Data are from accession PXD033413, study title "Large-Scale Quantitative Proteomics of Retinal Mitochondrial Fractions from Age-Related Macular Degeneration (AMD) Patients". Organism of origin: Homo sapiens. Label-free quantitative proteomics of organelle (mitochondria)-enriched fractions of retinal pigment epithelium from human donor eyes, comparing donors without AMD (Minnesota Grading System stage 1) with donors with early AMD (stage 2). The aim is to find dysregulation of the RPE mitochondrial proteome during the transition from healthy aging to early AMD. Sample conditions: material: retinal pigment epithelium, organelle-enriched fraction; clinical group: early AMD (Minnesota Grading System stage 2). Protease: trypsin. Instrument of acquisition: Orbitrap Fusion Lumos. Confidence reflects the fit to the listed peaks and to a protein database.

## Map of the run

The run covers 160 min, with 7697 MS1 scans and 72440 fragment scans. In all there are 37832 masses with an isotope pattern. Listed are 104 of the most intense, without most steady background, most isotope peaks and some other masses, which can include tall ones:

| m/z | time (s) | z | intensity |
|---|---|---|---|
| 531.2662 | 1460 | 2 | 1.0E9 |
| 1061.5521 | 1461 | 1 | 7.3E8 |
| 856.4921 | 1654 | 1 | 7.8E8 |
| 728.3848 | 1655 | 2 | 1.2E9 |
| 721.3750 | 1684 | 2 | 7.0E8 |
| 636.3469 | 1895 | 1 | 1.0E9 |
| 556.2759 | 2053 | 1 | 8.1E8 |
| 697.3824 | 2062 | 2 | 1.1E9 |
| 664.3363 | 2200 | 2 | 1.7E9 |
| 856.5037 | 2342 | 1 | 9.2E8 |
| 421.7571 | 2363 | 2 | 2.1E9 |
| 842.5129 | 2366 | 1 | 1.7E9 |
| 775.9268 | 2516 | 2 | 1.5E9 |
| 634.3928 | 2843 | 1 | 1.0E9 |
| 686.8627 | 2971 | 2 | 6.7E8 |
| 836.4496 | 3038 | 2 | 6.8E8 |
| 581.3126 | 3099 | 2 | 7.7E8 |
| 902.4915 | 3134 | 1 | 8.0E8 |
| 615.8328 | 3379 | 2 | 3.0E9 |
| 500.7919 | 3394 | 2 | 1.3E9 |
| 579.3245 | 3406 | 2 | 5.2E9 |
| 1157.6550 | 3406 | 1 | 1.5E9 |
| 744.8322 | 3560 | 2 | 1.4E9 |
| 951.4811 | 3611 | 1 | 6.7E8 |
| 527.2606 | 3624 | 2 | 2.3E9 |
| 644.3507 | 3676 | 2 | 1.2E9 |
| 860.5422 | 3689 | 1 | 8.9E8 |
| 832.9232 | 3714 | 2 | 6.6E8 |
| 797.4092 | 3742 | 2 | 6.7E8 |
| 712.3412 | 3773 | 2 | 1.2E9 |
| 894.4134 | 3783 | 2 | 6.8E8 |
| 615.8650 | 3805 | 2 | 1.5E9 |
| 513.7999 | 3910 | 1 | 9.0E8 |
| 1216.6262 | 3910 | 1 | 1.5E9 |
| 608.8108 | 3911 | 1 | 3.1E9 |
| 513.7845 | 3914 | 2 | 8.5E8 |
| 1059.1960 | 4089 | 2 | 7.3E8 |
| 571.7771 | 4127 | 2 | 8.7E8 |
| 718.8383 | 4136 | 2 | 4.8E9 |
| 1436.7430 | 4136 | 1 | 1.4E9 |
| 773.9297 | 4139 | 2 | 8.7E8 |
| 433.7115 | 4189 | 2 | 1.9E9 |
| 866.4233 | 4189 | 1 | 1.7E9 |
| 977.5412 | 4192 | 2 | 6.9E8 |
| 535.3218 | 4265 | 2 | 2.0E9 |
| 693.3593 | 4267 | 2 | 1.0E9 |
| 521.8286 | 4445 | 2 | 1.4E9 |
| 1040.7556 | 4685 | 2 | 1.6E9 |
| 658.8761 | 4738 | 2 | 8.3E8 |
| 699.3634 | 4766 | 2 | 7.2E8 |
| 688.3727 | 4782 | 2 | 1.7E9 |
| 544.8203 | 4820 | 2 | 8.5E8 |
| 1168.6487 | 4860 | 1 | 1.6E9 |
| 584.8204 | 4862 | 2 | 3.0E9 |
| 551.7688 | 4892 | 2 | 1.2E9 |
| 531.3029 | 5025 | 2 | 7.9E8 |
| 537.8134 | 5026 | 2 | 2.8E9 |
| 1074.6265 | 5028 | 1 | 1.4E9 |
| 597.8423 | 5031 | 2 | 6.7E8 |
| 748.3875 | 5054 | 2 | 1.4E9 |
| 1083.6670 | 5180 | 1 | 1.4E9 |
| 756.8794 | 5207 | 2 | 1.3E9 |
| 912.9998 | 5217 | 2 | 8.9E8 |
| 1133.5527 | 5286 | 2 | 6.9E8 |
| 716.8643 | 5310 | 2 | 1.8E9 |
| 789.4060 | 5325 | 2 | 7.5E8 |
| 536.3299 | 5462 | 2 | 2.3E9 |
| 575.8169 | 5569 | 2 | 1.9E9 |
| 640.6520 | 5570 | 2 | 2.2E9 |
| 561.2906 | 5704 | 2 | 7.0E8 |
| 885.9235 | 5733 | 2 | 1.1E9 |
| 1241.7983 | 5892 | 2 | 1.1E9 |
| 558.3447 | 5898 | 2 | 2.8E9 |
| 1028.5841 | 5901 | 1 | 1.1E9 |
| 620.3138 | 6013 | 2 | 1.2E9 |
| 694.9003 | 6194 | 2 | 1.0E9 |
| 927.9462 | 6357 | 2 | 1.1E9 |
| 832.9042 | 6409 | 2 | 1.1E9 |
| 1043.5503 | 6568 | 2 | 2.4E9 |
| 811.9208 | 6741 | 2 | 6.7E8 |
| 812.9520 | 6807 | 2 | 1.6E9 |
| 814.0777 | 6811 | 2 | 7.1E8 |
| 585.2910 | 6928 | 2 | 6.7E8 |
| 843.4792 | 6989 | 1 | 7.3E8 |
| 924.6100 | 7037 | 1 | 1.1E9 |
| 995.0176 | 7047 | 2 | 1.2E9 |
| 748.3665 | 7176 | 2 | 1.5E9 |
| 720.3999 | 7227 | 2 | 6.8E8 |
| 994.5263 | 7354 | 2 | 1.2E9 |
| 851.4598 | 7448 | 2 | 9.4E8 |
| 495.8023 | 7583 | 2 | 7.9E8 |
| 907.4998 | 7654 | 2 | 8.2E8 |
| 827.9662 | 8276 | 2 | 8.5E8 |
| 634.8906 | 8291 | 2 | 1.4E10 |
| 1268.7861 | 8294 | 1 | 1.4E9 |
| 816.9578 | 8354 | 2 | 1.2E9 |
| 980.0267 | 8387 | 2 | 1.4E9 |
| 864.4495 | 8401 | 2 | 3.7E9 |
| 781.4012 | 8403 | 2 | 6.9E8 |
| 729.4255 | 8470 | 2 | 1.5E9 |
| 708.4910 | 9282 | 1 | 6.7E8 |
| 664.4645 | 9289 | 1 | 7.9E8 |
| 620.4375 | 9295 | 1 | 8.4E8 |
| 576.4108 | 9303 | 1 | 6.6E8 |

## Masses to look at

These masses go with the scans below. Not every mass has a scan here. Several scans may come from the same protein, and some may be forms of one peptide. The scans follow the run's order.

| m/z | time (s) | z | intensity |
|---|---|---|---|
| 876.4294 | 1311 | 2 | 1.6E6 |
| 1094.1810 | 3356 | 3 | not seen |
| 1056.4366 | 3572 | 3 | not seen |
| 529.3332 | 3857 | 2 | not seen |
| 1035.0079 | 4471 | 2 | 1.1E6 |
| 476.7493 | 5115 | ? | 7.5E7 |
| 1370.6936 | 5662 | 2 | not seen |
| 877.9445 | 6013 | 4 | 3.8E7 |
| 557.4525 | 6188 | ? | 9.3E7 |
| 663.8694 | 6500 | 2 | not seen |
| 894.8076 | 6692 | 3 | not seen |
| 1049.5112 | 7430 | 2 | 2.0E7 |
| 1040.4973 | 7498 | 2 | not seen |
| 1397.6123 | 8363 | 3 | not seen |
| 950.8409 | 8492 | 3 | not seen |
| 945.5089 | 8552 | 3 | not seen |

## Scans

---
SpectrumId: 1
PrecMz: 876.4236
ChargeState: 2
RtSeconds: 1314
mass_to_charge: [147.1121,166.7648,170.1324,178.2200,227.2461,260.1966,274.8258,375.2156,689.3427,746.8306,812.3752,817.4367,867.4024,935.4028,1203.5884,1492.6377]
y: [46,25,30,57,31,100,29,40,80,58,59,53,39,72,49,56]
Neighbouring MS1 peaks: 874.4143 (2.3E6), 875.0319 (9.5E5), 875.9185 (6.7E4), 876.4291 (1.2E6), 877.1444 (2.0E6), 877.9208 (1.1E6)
Fragment matches: {"147.1121": "y1", "260.1966": "y2", "375.2156": "y3", "689.3427": "y6", "817.4367": "y7", "1203.5884": "y10", "812.3752": "y13++", "935.4028": "b7", "1492.6377": "b12", "746.8306": "b12++", "867.4024": "precursor-H2O++"}
Top hit: KYEQEQEKGQEDLK, 90%

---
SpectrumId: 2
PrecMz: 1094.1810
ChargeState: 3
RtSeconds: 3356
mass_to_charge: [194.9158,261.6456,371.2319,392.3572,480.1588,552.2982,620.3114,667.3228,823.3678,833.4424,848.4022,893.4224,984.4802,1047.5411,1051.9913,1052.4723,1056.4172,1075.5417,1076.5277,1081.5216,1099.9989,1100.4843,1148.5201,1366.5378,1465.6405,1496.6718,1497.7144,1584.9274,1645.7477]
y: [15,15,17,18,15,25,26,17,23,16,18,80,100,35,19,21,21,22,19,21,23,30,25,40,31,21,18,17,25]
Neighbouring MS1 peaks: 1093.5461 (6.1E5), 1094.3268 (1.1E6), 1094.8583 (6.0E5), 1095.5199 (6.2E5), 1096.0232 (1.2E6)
Fragment matches: {"1056.4172": "y9", "1366.5378": "y11", "1099.9989": "y20++", "1148.5201": "y21++", "984.4802": "b11", "1081.5216": "b12", "1496.6718": "y29-NH3++"}
Top hit: GRGGAVGGEKDPPPPGTQGVVYFADDDNTYSR at M+1, 60%

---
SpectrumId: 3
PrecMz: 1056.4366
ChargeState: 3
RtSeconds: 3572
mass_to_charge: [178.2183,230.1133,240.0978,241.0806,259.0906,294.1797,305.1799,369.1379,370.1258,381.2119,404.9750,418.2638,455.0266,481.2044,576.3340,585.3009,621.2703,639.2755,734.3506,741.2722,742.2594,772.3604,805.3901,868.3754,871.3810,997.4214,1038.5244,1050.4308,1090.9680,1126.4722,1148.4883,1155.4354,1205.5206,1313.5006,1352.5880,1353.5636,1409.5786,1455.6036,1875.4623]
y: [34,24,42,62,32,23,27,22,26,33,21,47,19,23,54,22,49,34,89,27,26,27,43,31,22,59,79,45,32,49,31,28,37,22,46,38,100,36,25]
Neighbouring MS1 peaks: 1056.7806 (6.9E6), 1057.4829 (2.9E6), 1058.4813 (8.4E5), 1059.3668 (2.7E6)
Fragment matches: {"294.1797": "y2", "381.2119": "y3", "585.3009": "y5", "868.3754": "y8", "997.4214": "y9", "1126.4722": "y10", "1352.5880": "y12", "1409.5786": "y13", "1090.9680": "y21++", "1148.4883": "y22++", "1455.6036": "b13", "240.0978": "b2-H2O", "241.0806": "b2-NH3", "369.1379": "b3-H2O", "370.1258": "b3-NH3", "741.2722": "b6-H2O", "742.2594": "b6-NH3", "1155.4354": "b10-H2O", "230.1133": "a2", "1050.4308": "precursor-H2O+++", "259.0906": "internal EE"}
Top hit: QEEEQDLDGEKGPSSEGPEEED(-18.01)GEGFSFK, 35%

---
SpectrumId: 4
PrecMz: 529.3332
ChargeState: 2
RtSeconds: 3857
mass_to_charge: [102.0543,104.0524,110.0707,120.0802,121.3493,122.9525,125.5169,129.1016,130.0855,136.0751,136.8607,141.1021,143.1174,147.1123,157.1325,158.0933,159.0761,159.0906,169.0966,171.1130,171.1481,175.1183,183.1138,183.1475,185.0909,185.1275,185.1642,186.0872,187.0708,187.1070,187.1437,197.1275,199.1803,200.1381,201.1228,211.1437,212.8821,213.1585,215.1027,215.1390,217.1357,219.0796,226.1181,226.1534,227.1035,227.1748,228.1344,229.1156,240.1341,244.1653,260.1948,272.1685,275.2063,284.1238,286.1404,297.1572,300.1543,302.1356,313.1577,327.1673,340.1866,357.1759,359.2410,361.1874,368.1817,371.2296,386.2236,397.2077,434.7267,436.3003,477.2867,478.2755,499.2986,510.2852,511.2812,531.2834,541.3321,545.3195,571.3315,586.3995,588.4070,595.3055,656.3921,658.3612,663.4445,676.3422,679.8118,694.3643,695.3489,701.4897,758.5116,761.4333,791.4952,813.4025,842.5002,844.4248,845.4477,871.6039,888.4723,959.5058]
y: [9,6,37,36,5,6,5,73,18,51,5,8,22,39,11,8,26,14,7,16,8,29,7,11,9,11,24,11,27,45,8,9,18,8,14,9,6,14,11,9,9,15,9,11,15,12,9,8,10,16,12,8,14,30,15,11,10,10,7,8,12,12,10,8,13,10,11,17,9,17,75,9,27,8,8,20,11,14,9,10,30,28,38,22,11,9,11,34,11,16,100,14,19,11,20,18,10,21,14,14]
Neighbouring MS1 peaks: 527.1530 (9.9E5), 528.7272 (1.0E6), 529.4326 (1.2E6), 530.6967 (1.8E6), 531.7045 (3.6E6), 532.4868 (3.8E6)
Fragment matches: {"147.1123": "y1", "275.2063": "y2", "588.4070": "y5", "701.4897": "y6", "758.5116": "y7", "436.3003": "y8++", "187.0708": "b2", "300.1543": "b3", "357.1759": "b4", "129.1016": "y1-H2O", "130.0855": "y1-NH3", "159.0761": "a2"}
Top hit: DAIGISLLKK, 99%

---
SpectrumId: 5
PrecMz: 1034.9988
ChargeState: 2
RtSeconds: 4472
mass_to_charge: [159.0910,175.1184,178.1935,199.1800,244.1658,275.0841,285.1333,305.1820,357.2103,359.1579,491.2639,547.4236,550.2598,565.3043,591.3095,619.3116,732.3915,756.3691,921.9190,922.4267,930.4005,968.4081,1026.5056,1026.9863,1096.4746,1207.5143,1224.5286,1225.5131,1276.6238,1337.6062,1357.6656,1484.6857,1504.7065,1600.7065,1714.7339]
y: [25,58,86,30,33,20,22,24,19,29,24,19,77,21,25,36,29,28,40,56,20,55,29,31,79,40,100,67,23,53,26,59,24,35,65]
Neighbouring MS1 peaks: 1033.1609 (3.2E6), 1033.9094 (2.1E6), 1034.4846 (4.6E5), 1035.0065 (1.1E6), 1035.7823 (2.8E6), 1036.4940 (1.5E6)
Fragment matches: {"175.1184": "y1", "550.2598": "y4", "968.4081": "y8", "1096.4746": "y9", "1224.5286": "y10", "1337.6062": "y11", "1484.6857": "y12", "1714.7339": "y14", "921.9190": "y15++", "732.3915": "b6", "1207.5143": "y10-NH3", "619.3116": "b11-H2O++", "199.1800": "a2", "357.2103": "internal IKD", "359.1579": "internal KDD", "922.4267": "y15++ M+1"}
Top hit: LIKDDFLQQN(-17.03)GYTPYDR, 70%

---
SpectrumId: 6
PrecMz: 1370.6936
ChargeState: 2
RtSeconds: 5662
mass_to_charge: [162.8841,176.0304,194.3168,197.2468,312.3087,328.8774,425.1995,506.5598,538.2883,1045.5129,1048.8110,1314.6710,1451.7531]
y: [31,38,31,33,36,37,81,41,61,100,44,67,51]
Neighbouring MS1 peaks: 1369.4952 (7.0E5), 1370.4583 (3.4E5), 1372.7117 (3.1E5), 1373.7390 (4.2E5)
Fragment matches: {"1314.6710": "y12", "1451.7531": "y13", "1045.5129": "y19++", "425.1995": "b4", "538.2883": "b5"}
Top hit: (-17.03)-QAELLLPGAEFHHYVGGPTETHVVR, 60%

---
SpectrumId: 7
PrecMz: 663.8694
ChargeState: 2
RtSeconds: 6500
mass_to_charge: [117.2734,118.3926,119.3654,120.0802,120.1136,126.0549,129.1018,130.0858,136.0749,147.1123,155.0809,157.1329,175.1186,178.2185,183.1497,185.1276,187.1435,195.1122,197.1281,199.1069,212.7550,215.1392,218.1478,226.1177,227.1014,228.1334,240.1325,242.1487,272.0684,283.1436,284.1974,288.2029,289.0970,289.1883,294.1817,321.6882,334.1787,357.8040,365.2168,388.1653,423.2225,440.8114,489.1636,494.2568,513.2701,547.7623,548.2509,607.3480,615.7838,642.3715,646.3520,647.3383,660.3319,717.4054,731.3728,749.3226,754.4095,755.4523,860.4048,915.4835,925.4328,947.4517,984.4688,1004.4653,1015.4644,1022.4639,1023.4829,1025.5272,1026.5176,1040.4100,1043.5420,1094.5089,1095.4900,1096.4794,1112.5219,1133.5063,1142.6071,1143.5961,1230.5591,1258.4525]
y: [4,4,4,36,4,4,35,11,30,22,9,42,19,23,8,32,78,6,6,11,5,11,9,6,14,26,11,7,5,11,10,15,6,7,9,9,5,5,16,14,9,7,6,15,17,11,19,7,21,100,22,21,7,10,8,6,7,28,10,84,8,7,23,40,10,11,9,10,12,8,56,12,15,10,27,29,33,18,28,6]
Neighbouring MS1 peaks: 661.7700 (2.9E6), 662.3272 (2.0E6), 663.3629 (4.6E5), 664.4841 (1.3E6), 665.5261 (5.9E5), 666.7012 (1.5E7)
Fragment matches: {"175.1186": "y1", "288.2029": "y2", "642.3715": "y5", "321.6882": "y5++", "755.4523": "y6", "915.4835": "y7", "1043.5420": "y8", "1142.6071": "y9", "185.1276": "b2", "284.1974": "b3", "1026.5176": "y8-NH3", "157.1329": "a2", "388.1653": "internal VQC(+57.02)"}
Top hit: AIVQC(+57.02)IPAWLR, 99%
Looks chimeric with: TLQDDFLEFAK (2+), giving y1 147.1123, b2 215.1392, y2 218.1478, y3 365.2168, y4 494.2568, y6 754.4095, y8 984.4688, y9 1112.5219

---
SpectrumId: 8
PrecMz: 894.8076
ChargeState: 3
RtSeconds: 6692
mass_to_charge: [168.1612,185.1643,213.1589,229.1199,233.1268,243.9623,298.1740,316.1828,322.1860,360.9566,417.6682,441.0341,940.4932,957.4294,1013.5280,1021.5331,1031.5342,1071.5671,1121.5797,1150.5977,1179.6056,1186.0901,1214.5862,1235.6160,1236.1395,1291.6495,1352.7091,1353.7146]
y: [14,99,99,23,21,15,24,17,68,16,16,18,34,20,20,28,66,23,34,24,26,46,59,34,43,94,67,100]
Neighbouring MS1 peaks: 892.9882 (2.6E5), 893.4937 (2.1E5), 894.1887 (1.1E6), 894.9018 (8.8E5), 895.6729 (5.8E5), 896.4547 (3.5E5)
Fragment matches: {"1031.5342": "y9", "1291.6495": "y11", "1021.5331": "y17++", "1121.5797": "y19++", "1186.0901": "y20++", "1235.6160": "y21++", "213.1589": "b2", "1013.5280": "y9-H2O", "185.1643": "a2", "229.1199": "internal VE"}
Top hit: VIVETVYTHVLHPYPTQITQSEK, 90%

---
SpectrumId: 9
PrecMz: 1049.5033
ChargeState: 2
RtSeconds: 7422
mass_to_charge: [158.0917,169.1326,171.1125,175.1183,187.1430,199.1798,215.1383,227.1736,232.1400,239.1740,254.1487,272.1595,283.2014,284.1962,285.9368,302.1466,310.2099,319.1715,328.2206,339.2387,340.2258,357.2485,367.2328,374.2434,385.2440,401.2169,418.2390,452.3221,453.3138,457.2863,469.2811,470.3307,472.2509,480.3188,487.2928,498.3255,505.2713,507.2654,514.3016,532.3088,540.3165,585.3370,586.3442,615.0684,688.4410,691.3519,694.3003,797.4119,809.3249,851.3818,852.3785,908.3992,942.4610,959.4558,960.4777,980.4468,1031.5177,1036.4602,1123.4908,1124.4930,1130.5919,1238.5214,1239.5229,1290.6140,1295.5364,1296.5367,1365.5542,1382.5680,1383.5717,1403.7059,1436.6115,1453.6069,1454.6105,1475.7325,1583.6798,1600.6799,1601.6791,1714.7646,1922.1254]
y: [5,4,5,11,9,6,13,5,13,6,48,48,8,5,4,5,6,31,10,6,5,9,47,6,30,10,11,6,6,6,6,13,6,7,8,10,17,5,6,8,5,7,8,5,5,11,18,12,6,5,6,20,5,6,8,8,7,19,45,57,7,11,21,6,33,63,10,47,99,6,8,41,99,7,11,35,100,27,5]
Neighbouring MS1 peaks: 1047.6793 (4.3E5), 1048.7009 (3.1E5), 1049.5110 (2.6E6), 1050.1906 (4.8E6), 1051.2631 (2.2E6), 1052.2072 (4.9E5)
Fragment matches: {"175.1183": "y1", "232.1400": "y2", "319.1715": "y3", "418.2390": "y4", "505.2713": "y5", "691.3519": "y6", "851.3818": "y7", "908.3992": "y8", "1036.4602": "y10", "1123.4908": "y11", "1238.5214": "y12", "1295.5364": "y13", "1382.5680": "y14", "1453.6069": "y15", "1600.6799": "y16", "171.1125": "b2", "272.1595": "b3", "385.2440": "b4", "498.3255": "b5", "158.0917": "y1-NH3", "302.1466": "y3-NH3", "401.2169": "y4-NH3", "1365.5542": "y14-NH3", "254.1487": "b3-H2O", "367.2328": "b4-H2O", "480.3188": "b5-H2O", "357.2485": "a4", "470.3307": "a5", "187.1430": "internal LT-CO", "199.1798": "internal LL-CO", "215.1383": "internal LT", "227.1736": "internal LL", "310.2099": "internal LTL-H2O", "328.2206": "internal LTL", "374.2434": "internal LLF", "1124.4930": "y11 M+1"}
Top hit: GLTLLFASGDSGAGC(+57.02)WSVSGR, 99%

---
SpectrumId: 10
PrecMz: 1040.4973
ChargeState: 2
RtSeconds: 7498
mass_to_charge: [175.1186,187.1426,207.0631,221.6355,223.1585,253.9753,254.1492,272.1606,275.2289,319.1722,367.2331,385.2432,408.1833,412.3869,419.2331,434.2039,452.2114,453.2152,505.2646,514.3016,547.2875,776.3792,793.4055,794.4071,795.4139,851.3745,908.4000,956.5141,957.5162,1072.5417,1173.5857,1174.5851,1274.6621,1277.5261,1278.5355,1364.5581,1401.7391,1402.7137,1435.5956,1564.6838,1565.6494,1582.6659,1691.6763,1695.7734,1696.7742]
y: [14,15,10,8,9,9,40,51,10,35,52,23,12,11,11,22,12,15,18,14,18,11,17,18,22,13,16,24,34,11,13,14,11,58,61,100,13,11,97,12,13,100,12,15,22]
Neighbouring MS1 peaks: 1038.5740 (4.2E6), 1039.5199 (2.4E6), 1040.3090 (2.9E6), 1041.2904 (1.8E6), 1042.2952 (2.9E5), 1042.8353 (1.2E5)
Compared with scan 9, the neutral mass is about 18.01 Da lighter. Recurring here: that scan's b3, b4, y1, y3, y5, y7 and y8. Shifted by that mass: that scan's y13 to 1277.5261, y14 to 1364.5581, y15 to 1435.5956, y16 to 1582.6659.
Fragment matches: {"175.1186": "y1", "319.1722": "y3", "505.2646": "y5", "851.3745": "y7", "908.4000": "y8", "1277.5261": "y13", "1364.5581": "y14", "1435.5956": "y15", "1582.6659": "y16", "272.1606": "b3", "385.2432": "b4", "1565.6494": "y16-NH3", "254.1492": "b3-H2O", "367.2331": "b4-H2O", "1278.5355": "y13 M+1"}
Top hit: GLTLLFASGD(-18.01)SGAGC(+57.02)WSVSGR, 75% / GLTLLFASGDS(-18.01)GAGC(+57.02)WSVSGR, 10%

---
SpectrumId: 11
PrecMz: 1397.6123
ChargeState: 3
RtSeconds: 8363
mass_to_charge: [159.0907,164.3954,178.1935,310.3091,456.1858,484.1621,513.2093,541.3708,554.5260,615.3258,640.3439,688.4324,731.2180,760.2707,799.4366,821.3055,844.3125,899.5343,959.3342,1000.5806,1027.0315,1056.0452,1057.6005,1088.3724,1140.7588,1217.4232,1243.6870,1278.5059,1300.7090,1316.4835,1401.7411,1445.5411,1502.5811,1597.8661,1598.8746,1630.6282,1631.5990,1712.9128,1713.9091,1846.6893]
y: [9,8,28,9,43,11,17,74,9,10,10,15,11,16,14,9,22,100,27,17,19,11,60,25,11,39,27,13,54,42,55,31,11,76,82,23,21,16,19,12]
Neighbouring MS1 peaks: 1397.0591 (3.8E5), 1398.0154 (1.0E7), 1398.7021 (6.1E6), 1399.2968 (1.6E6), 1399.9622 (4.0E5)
Fragment matches: {"541.3708": "y5", "688.4324": "y6", "899.5343": "y8", "1000.5806": "y9", "1057.6005": "y10", "1243.6870": "y11", "1300.7090": "y12", "1401.7411": "y13", "1597.8661": "y15", "799.4366": "y15++", "1712.9128": "y16", "1027.0315": "y19++", "484.1621": "b4", "731.2180": "b6", "844.3125": "b7", "959.3342": "b8", "1088.3724": "b9", "1217.4232": "b10", "1316.4835": "b11", "1445.5411": "b12", "1502.5811": "b13", "1630.6282": "b14", "456.1858": "internal PGWD", "640.3439": "internal PNFPAL", "159.0907": "imm. W", "1598.8746": "y15 M+1", "1713.9091": "y16 M+1"}
Top hit: GC(+57.02)HESC(+57.02)LDEEVEGQGFC(+57.02)SGPGWDPVTGWGTPNFPALLK, 99%

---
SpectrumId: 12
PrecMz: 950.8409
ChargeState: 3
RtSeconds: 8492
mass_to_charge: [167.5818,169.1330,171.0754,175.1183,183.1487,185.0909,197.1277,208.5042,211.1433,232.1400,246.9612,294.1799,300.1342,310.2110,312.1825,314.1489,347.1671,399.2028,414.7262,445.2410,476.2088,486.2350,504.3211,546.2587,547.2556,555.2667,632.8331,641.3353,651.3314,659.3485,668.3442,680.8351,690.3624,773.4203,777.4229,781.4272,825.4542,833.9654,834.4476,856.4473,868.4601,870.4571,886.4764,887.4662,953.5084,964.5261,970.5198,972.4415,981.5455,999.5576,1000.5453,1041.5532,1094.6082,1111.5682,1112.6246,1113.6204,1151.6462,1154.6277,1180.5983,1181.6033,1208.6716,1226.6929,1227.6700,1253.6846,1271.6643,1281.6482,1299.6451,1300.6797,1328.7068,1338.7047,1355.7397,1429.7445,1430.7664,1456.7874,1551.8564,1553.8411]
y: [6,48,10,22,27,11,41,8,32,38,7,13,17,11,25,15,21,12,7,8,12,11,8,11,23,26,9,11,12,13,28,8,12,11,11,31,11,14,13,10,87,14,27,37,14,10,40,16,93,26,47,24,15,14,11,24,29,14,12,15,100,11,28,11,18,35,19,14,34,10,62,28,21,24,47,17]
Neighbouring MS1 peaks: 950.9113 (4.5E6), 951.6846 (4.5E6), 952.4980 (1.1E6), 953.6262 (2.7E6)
Fragment matches: {"175.1183": "y1", "555.2667": "y4", "668.3442": "y5", "781.4272": "y6", "868.4601": "y7", "981.5455": "y8", "1151.6462": "y10", "1208.6716": "y11", "1355.7397": "y12", "1551.8564": "y14", "197.1277": "b2", "310.2110": "b3", "953.5084": "b9", "1111.5682": "b11", "1299.6451": "b13", "1338.7047": "b26++", "964.5261": "y8-NH3", "777.4229": "b7-H2O", "834.4476": "b8-H2O", "1180.5983": "b12-H2O", "1281.6482": "b13-H2O", "169.1330": "a2", "1271.6643": "a13", "183.1487": "internal PI-CO", "211.1433": "internal PI", "300.1342": "internal PW(+15.99)", "399.2028": "internal PW(+15.99)V", "445.2410": "internal TPVF", "486.2350": "internal PW(+15.99)VS", "1181.6033": "b12-H2O M+1"}
Top hit: VPIPW(+15.99)VSGTSASTPVFGGILSLINEHR, 60% / VPIP(+15.99)WVSGTSASTPVFGGILSLINEHR, 10%

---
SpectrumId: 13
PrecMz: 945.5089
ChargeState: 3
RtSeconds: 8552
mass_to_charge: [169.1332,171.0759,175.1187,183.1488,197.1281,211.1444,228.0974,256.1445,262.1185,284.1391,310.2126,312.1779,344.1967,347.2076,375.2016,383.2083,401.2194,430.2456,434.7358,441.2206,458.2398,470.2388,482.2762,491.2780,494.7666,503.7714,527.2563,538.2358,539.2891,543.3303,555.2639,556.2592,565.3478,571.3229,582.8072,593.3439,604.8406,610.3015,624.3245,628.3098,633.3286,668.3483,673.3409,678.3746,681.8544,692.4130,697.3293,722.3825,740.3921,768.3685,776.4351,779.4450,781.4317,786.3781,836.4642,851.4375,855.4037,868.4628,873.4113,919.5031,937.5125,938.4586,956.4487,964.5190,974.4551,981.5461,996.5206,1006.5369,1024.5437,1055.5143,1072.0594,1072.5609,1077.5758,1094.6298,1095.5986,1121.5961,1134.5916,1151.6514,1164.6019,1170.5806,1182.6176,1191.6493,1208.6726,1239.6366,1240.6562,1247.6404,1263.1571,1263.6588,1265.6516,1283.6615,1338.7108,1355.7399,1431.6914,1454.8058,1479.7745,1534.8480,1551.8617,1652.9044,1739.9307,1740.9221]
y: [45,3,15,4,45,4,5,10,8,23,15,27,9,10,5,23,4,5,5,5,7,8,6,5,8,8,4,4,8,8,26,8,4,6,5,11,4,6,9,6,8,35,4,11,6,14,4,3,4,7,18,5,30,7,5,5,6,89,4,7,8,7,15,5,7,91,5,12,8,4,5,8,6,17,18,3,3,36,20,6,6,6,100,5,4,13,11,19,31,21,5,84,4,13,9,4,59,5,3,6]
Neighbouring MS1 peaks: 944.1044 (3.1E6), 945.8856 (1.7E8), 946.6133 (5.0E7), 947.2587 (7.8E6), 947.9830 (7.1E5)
Fragment matches: {"175.1187": "y1", "312.1779": "y2", "441.2206": "y3", "555.2639": "y4", "668.3483": "y5", "781.4317": "y6", "868.4628": "y7", "434.7358": "y7++", "981.5461": "y8", "491.2780": "y8++", "1094.6298": "y9", "1151.6514": "y10", "1208.6726": "y11", "604.8406": "y11++", "1355.7399": "y12", "678.3746": "y12++", "1454.8058": "y13", "1551.8617": "y14", "776.4351": "y14++", "1652.9044": "y15", "1739.9307": "y16", "1072.0594": "y21++", "1121.5961": "y22++", "1263.1571": "y24++", "197.1281": "b2", "310.2126": "b3", "593.3439": "b5", "692.4130": "b6", "779.4450": "b7", "836.4642": "b8", "937.5125": "b9", "1024.5437": "b10", "1182.6176": "b12", "1283.6615": "b13", "1479.7745": "b15", "538.2358": "y4-NH3", "851.4375": "y7-NH3", "964.5190": "y8-NH3", "482.2762": "y8-H2O++", "1191.6493": "y11-NH3", "1338.7108": "y12-NH3", "1534.8480": "y14-NH3", "919.5031": "b9-H2O", "1006.5369": "b10-H2O", "1077.5758": "b11-H2O", "1164.6019": "b12-H2O", "1265.6516": "b13-H2O", "169.1332": "a2", "565.3478": "a5", "183.1488": "internal PI-CO", "211.1444": "internal PI", "256.1445": "internal PW-CO", "262.1185": "internal FGG", "284.1391": "internal PW", "344.1967": "internal PVF", "375.2016": "internal FGGI", "383.2083": "internal PWV", "401.2194": "internal PVFG", "458.2398": "internal PVFGG", "470.2388": "internal PWVS", "571.3229": "internal PVFGGI", "628.3098": "internal PWVSGT", "1072.5609": "y21++ M+1", "1263.6588": "y24++ M+1", "1740.9221": "y16 M+1"}
Top hit: VPIPWVSGTSASTPVFGGILSLINEHR, 65% / PVIPWVSGTSASTPVFGGILSLINEHR, 30%

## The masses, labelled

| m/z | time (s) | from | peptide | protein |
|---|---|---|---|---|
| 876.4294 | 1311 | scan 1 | KYEQEQEKGQEDLK | MTIF2 |
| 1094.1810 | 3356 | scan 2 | GRGGAVGGEKDPPPPGTQGVVYFADDDNTYSR at M+1 (uncertain) | B3GAT3, if the peptide is right |
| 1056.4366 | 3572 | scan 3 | QEEEQDLDGEKGPSSEGPEEED(-18.01)GEGFSFK (only a guess) | MXRA7, if the peptide is right |
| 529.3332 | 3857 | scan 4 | DAIGISLLKK | CMAS |
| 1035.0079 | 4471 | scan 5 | LIKDDFLQQN(-17.03)GYTPYDR (uncertain) | ATP6V1A, if the peptide is right |
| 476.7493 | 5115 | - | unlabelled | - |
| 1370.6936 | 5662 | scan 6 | (-17.03)-QAELLLPGAEFHHYVGGPTETHVVR (uncertain) | TPP1, if the peptide is right |
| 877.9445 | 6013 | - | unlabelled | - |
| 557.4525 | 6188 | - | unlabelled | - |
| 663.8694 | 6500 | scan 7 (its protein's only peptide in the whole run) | AIVQC(+57.02)IPAWLR | XPR1 (rests on one peptide) |
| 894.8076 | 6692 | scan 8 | VIVETVYTHVLHPYPTQITQSEK | RPN1 |
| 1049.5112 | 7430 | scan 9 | GLTLLFASGDSGAGC(+57.02)WSVSGR | TPP1 |
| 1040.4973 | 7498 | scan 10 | GLTLLFASGD(-18.01)SGAGC(+57.02)WSVSGR (site uncertain) | TPP1 |
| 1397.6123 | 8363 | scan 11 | GC(+57.02)HESC(+57.02)LDEEVEGQGFC(+57.02)SGPGWDPVTGWGTPNFPALLK | TPP1 |
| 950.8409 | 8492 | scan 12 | VPIPW(+15.99)VSGTSASTPVFGGILSLINEHR (uncertain) | TPP1, if the peptide is right |
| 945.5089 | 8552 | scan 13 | VPIPWVSGTSASTPVFGGILSLINEHR (uncertain) | TPP1, if the peptide is right |

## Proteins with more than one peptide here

- Scans 9, 10 and 11: 2 peptides of Tripeptidyl-peptidase 1 (TPP1, O14773). These scans cover residues 351-371 and 521-558 of its 563 residues. Scans 6, 12 and 13 may belong here too.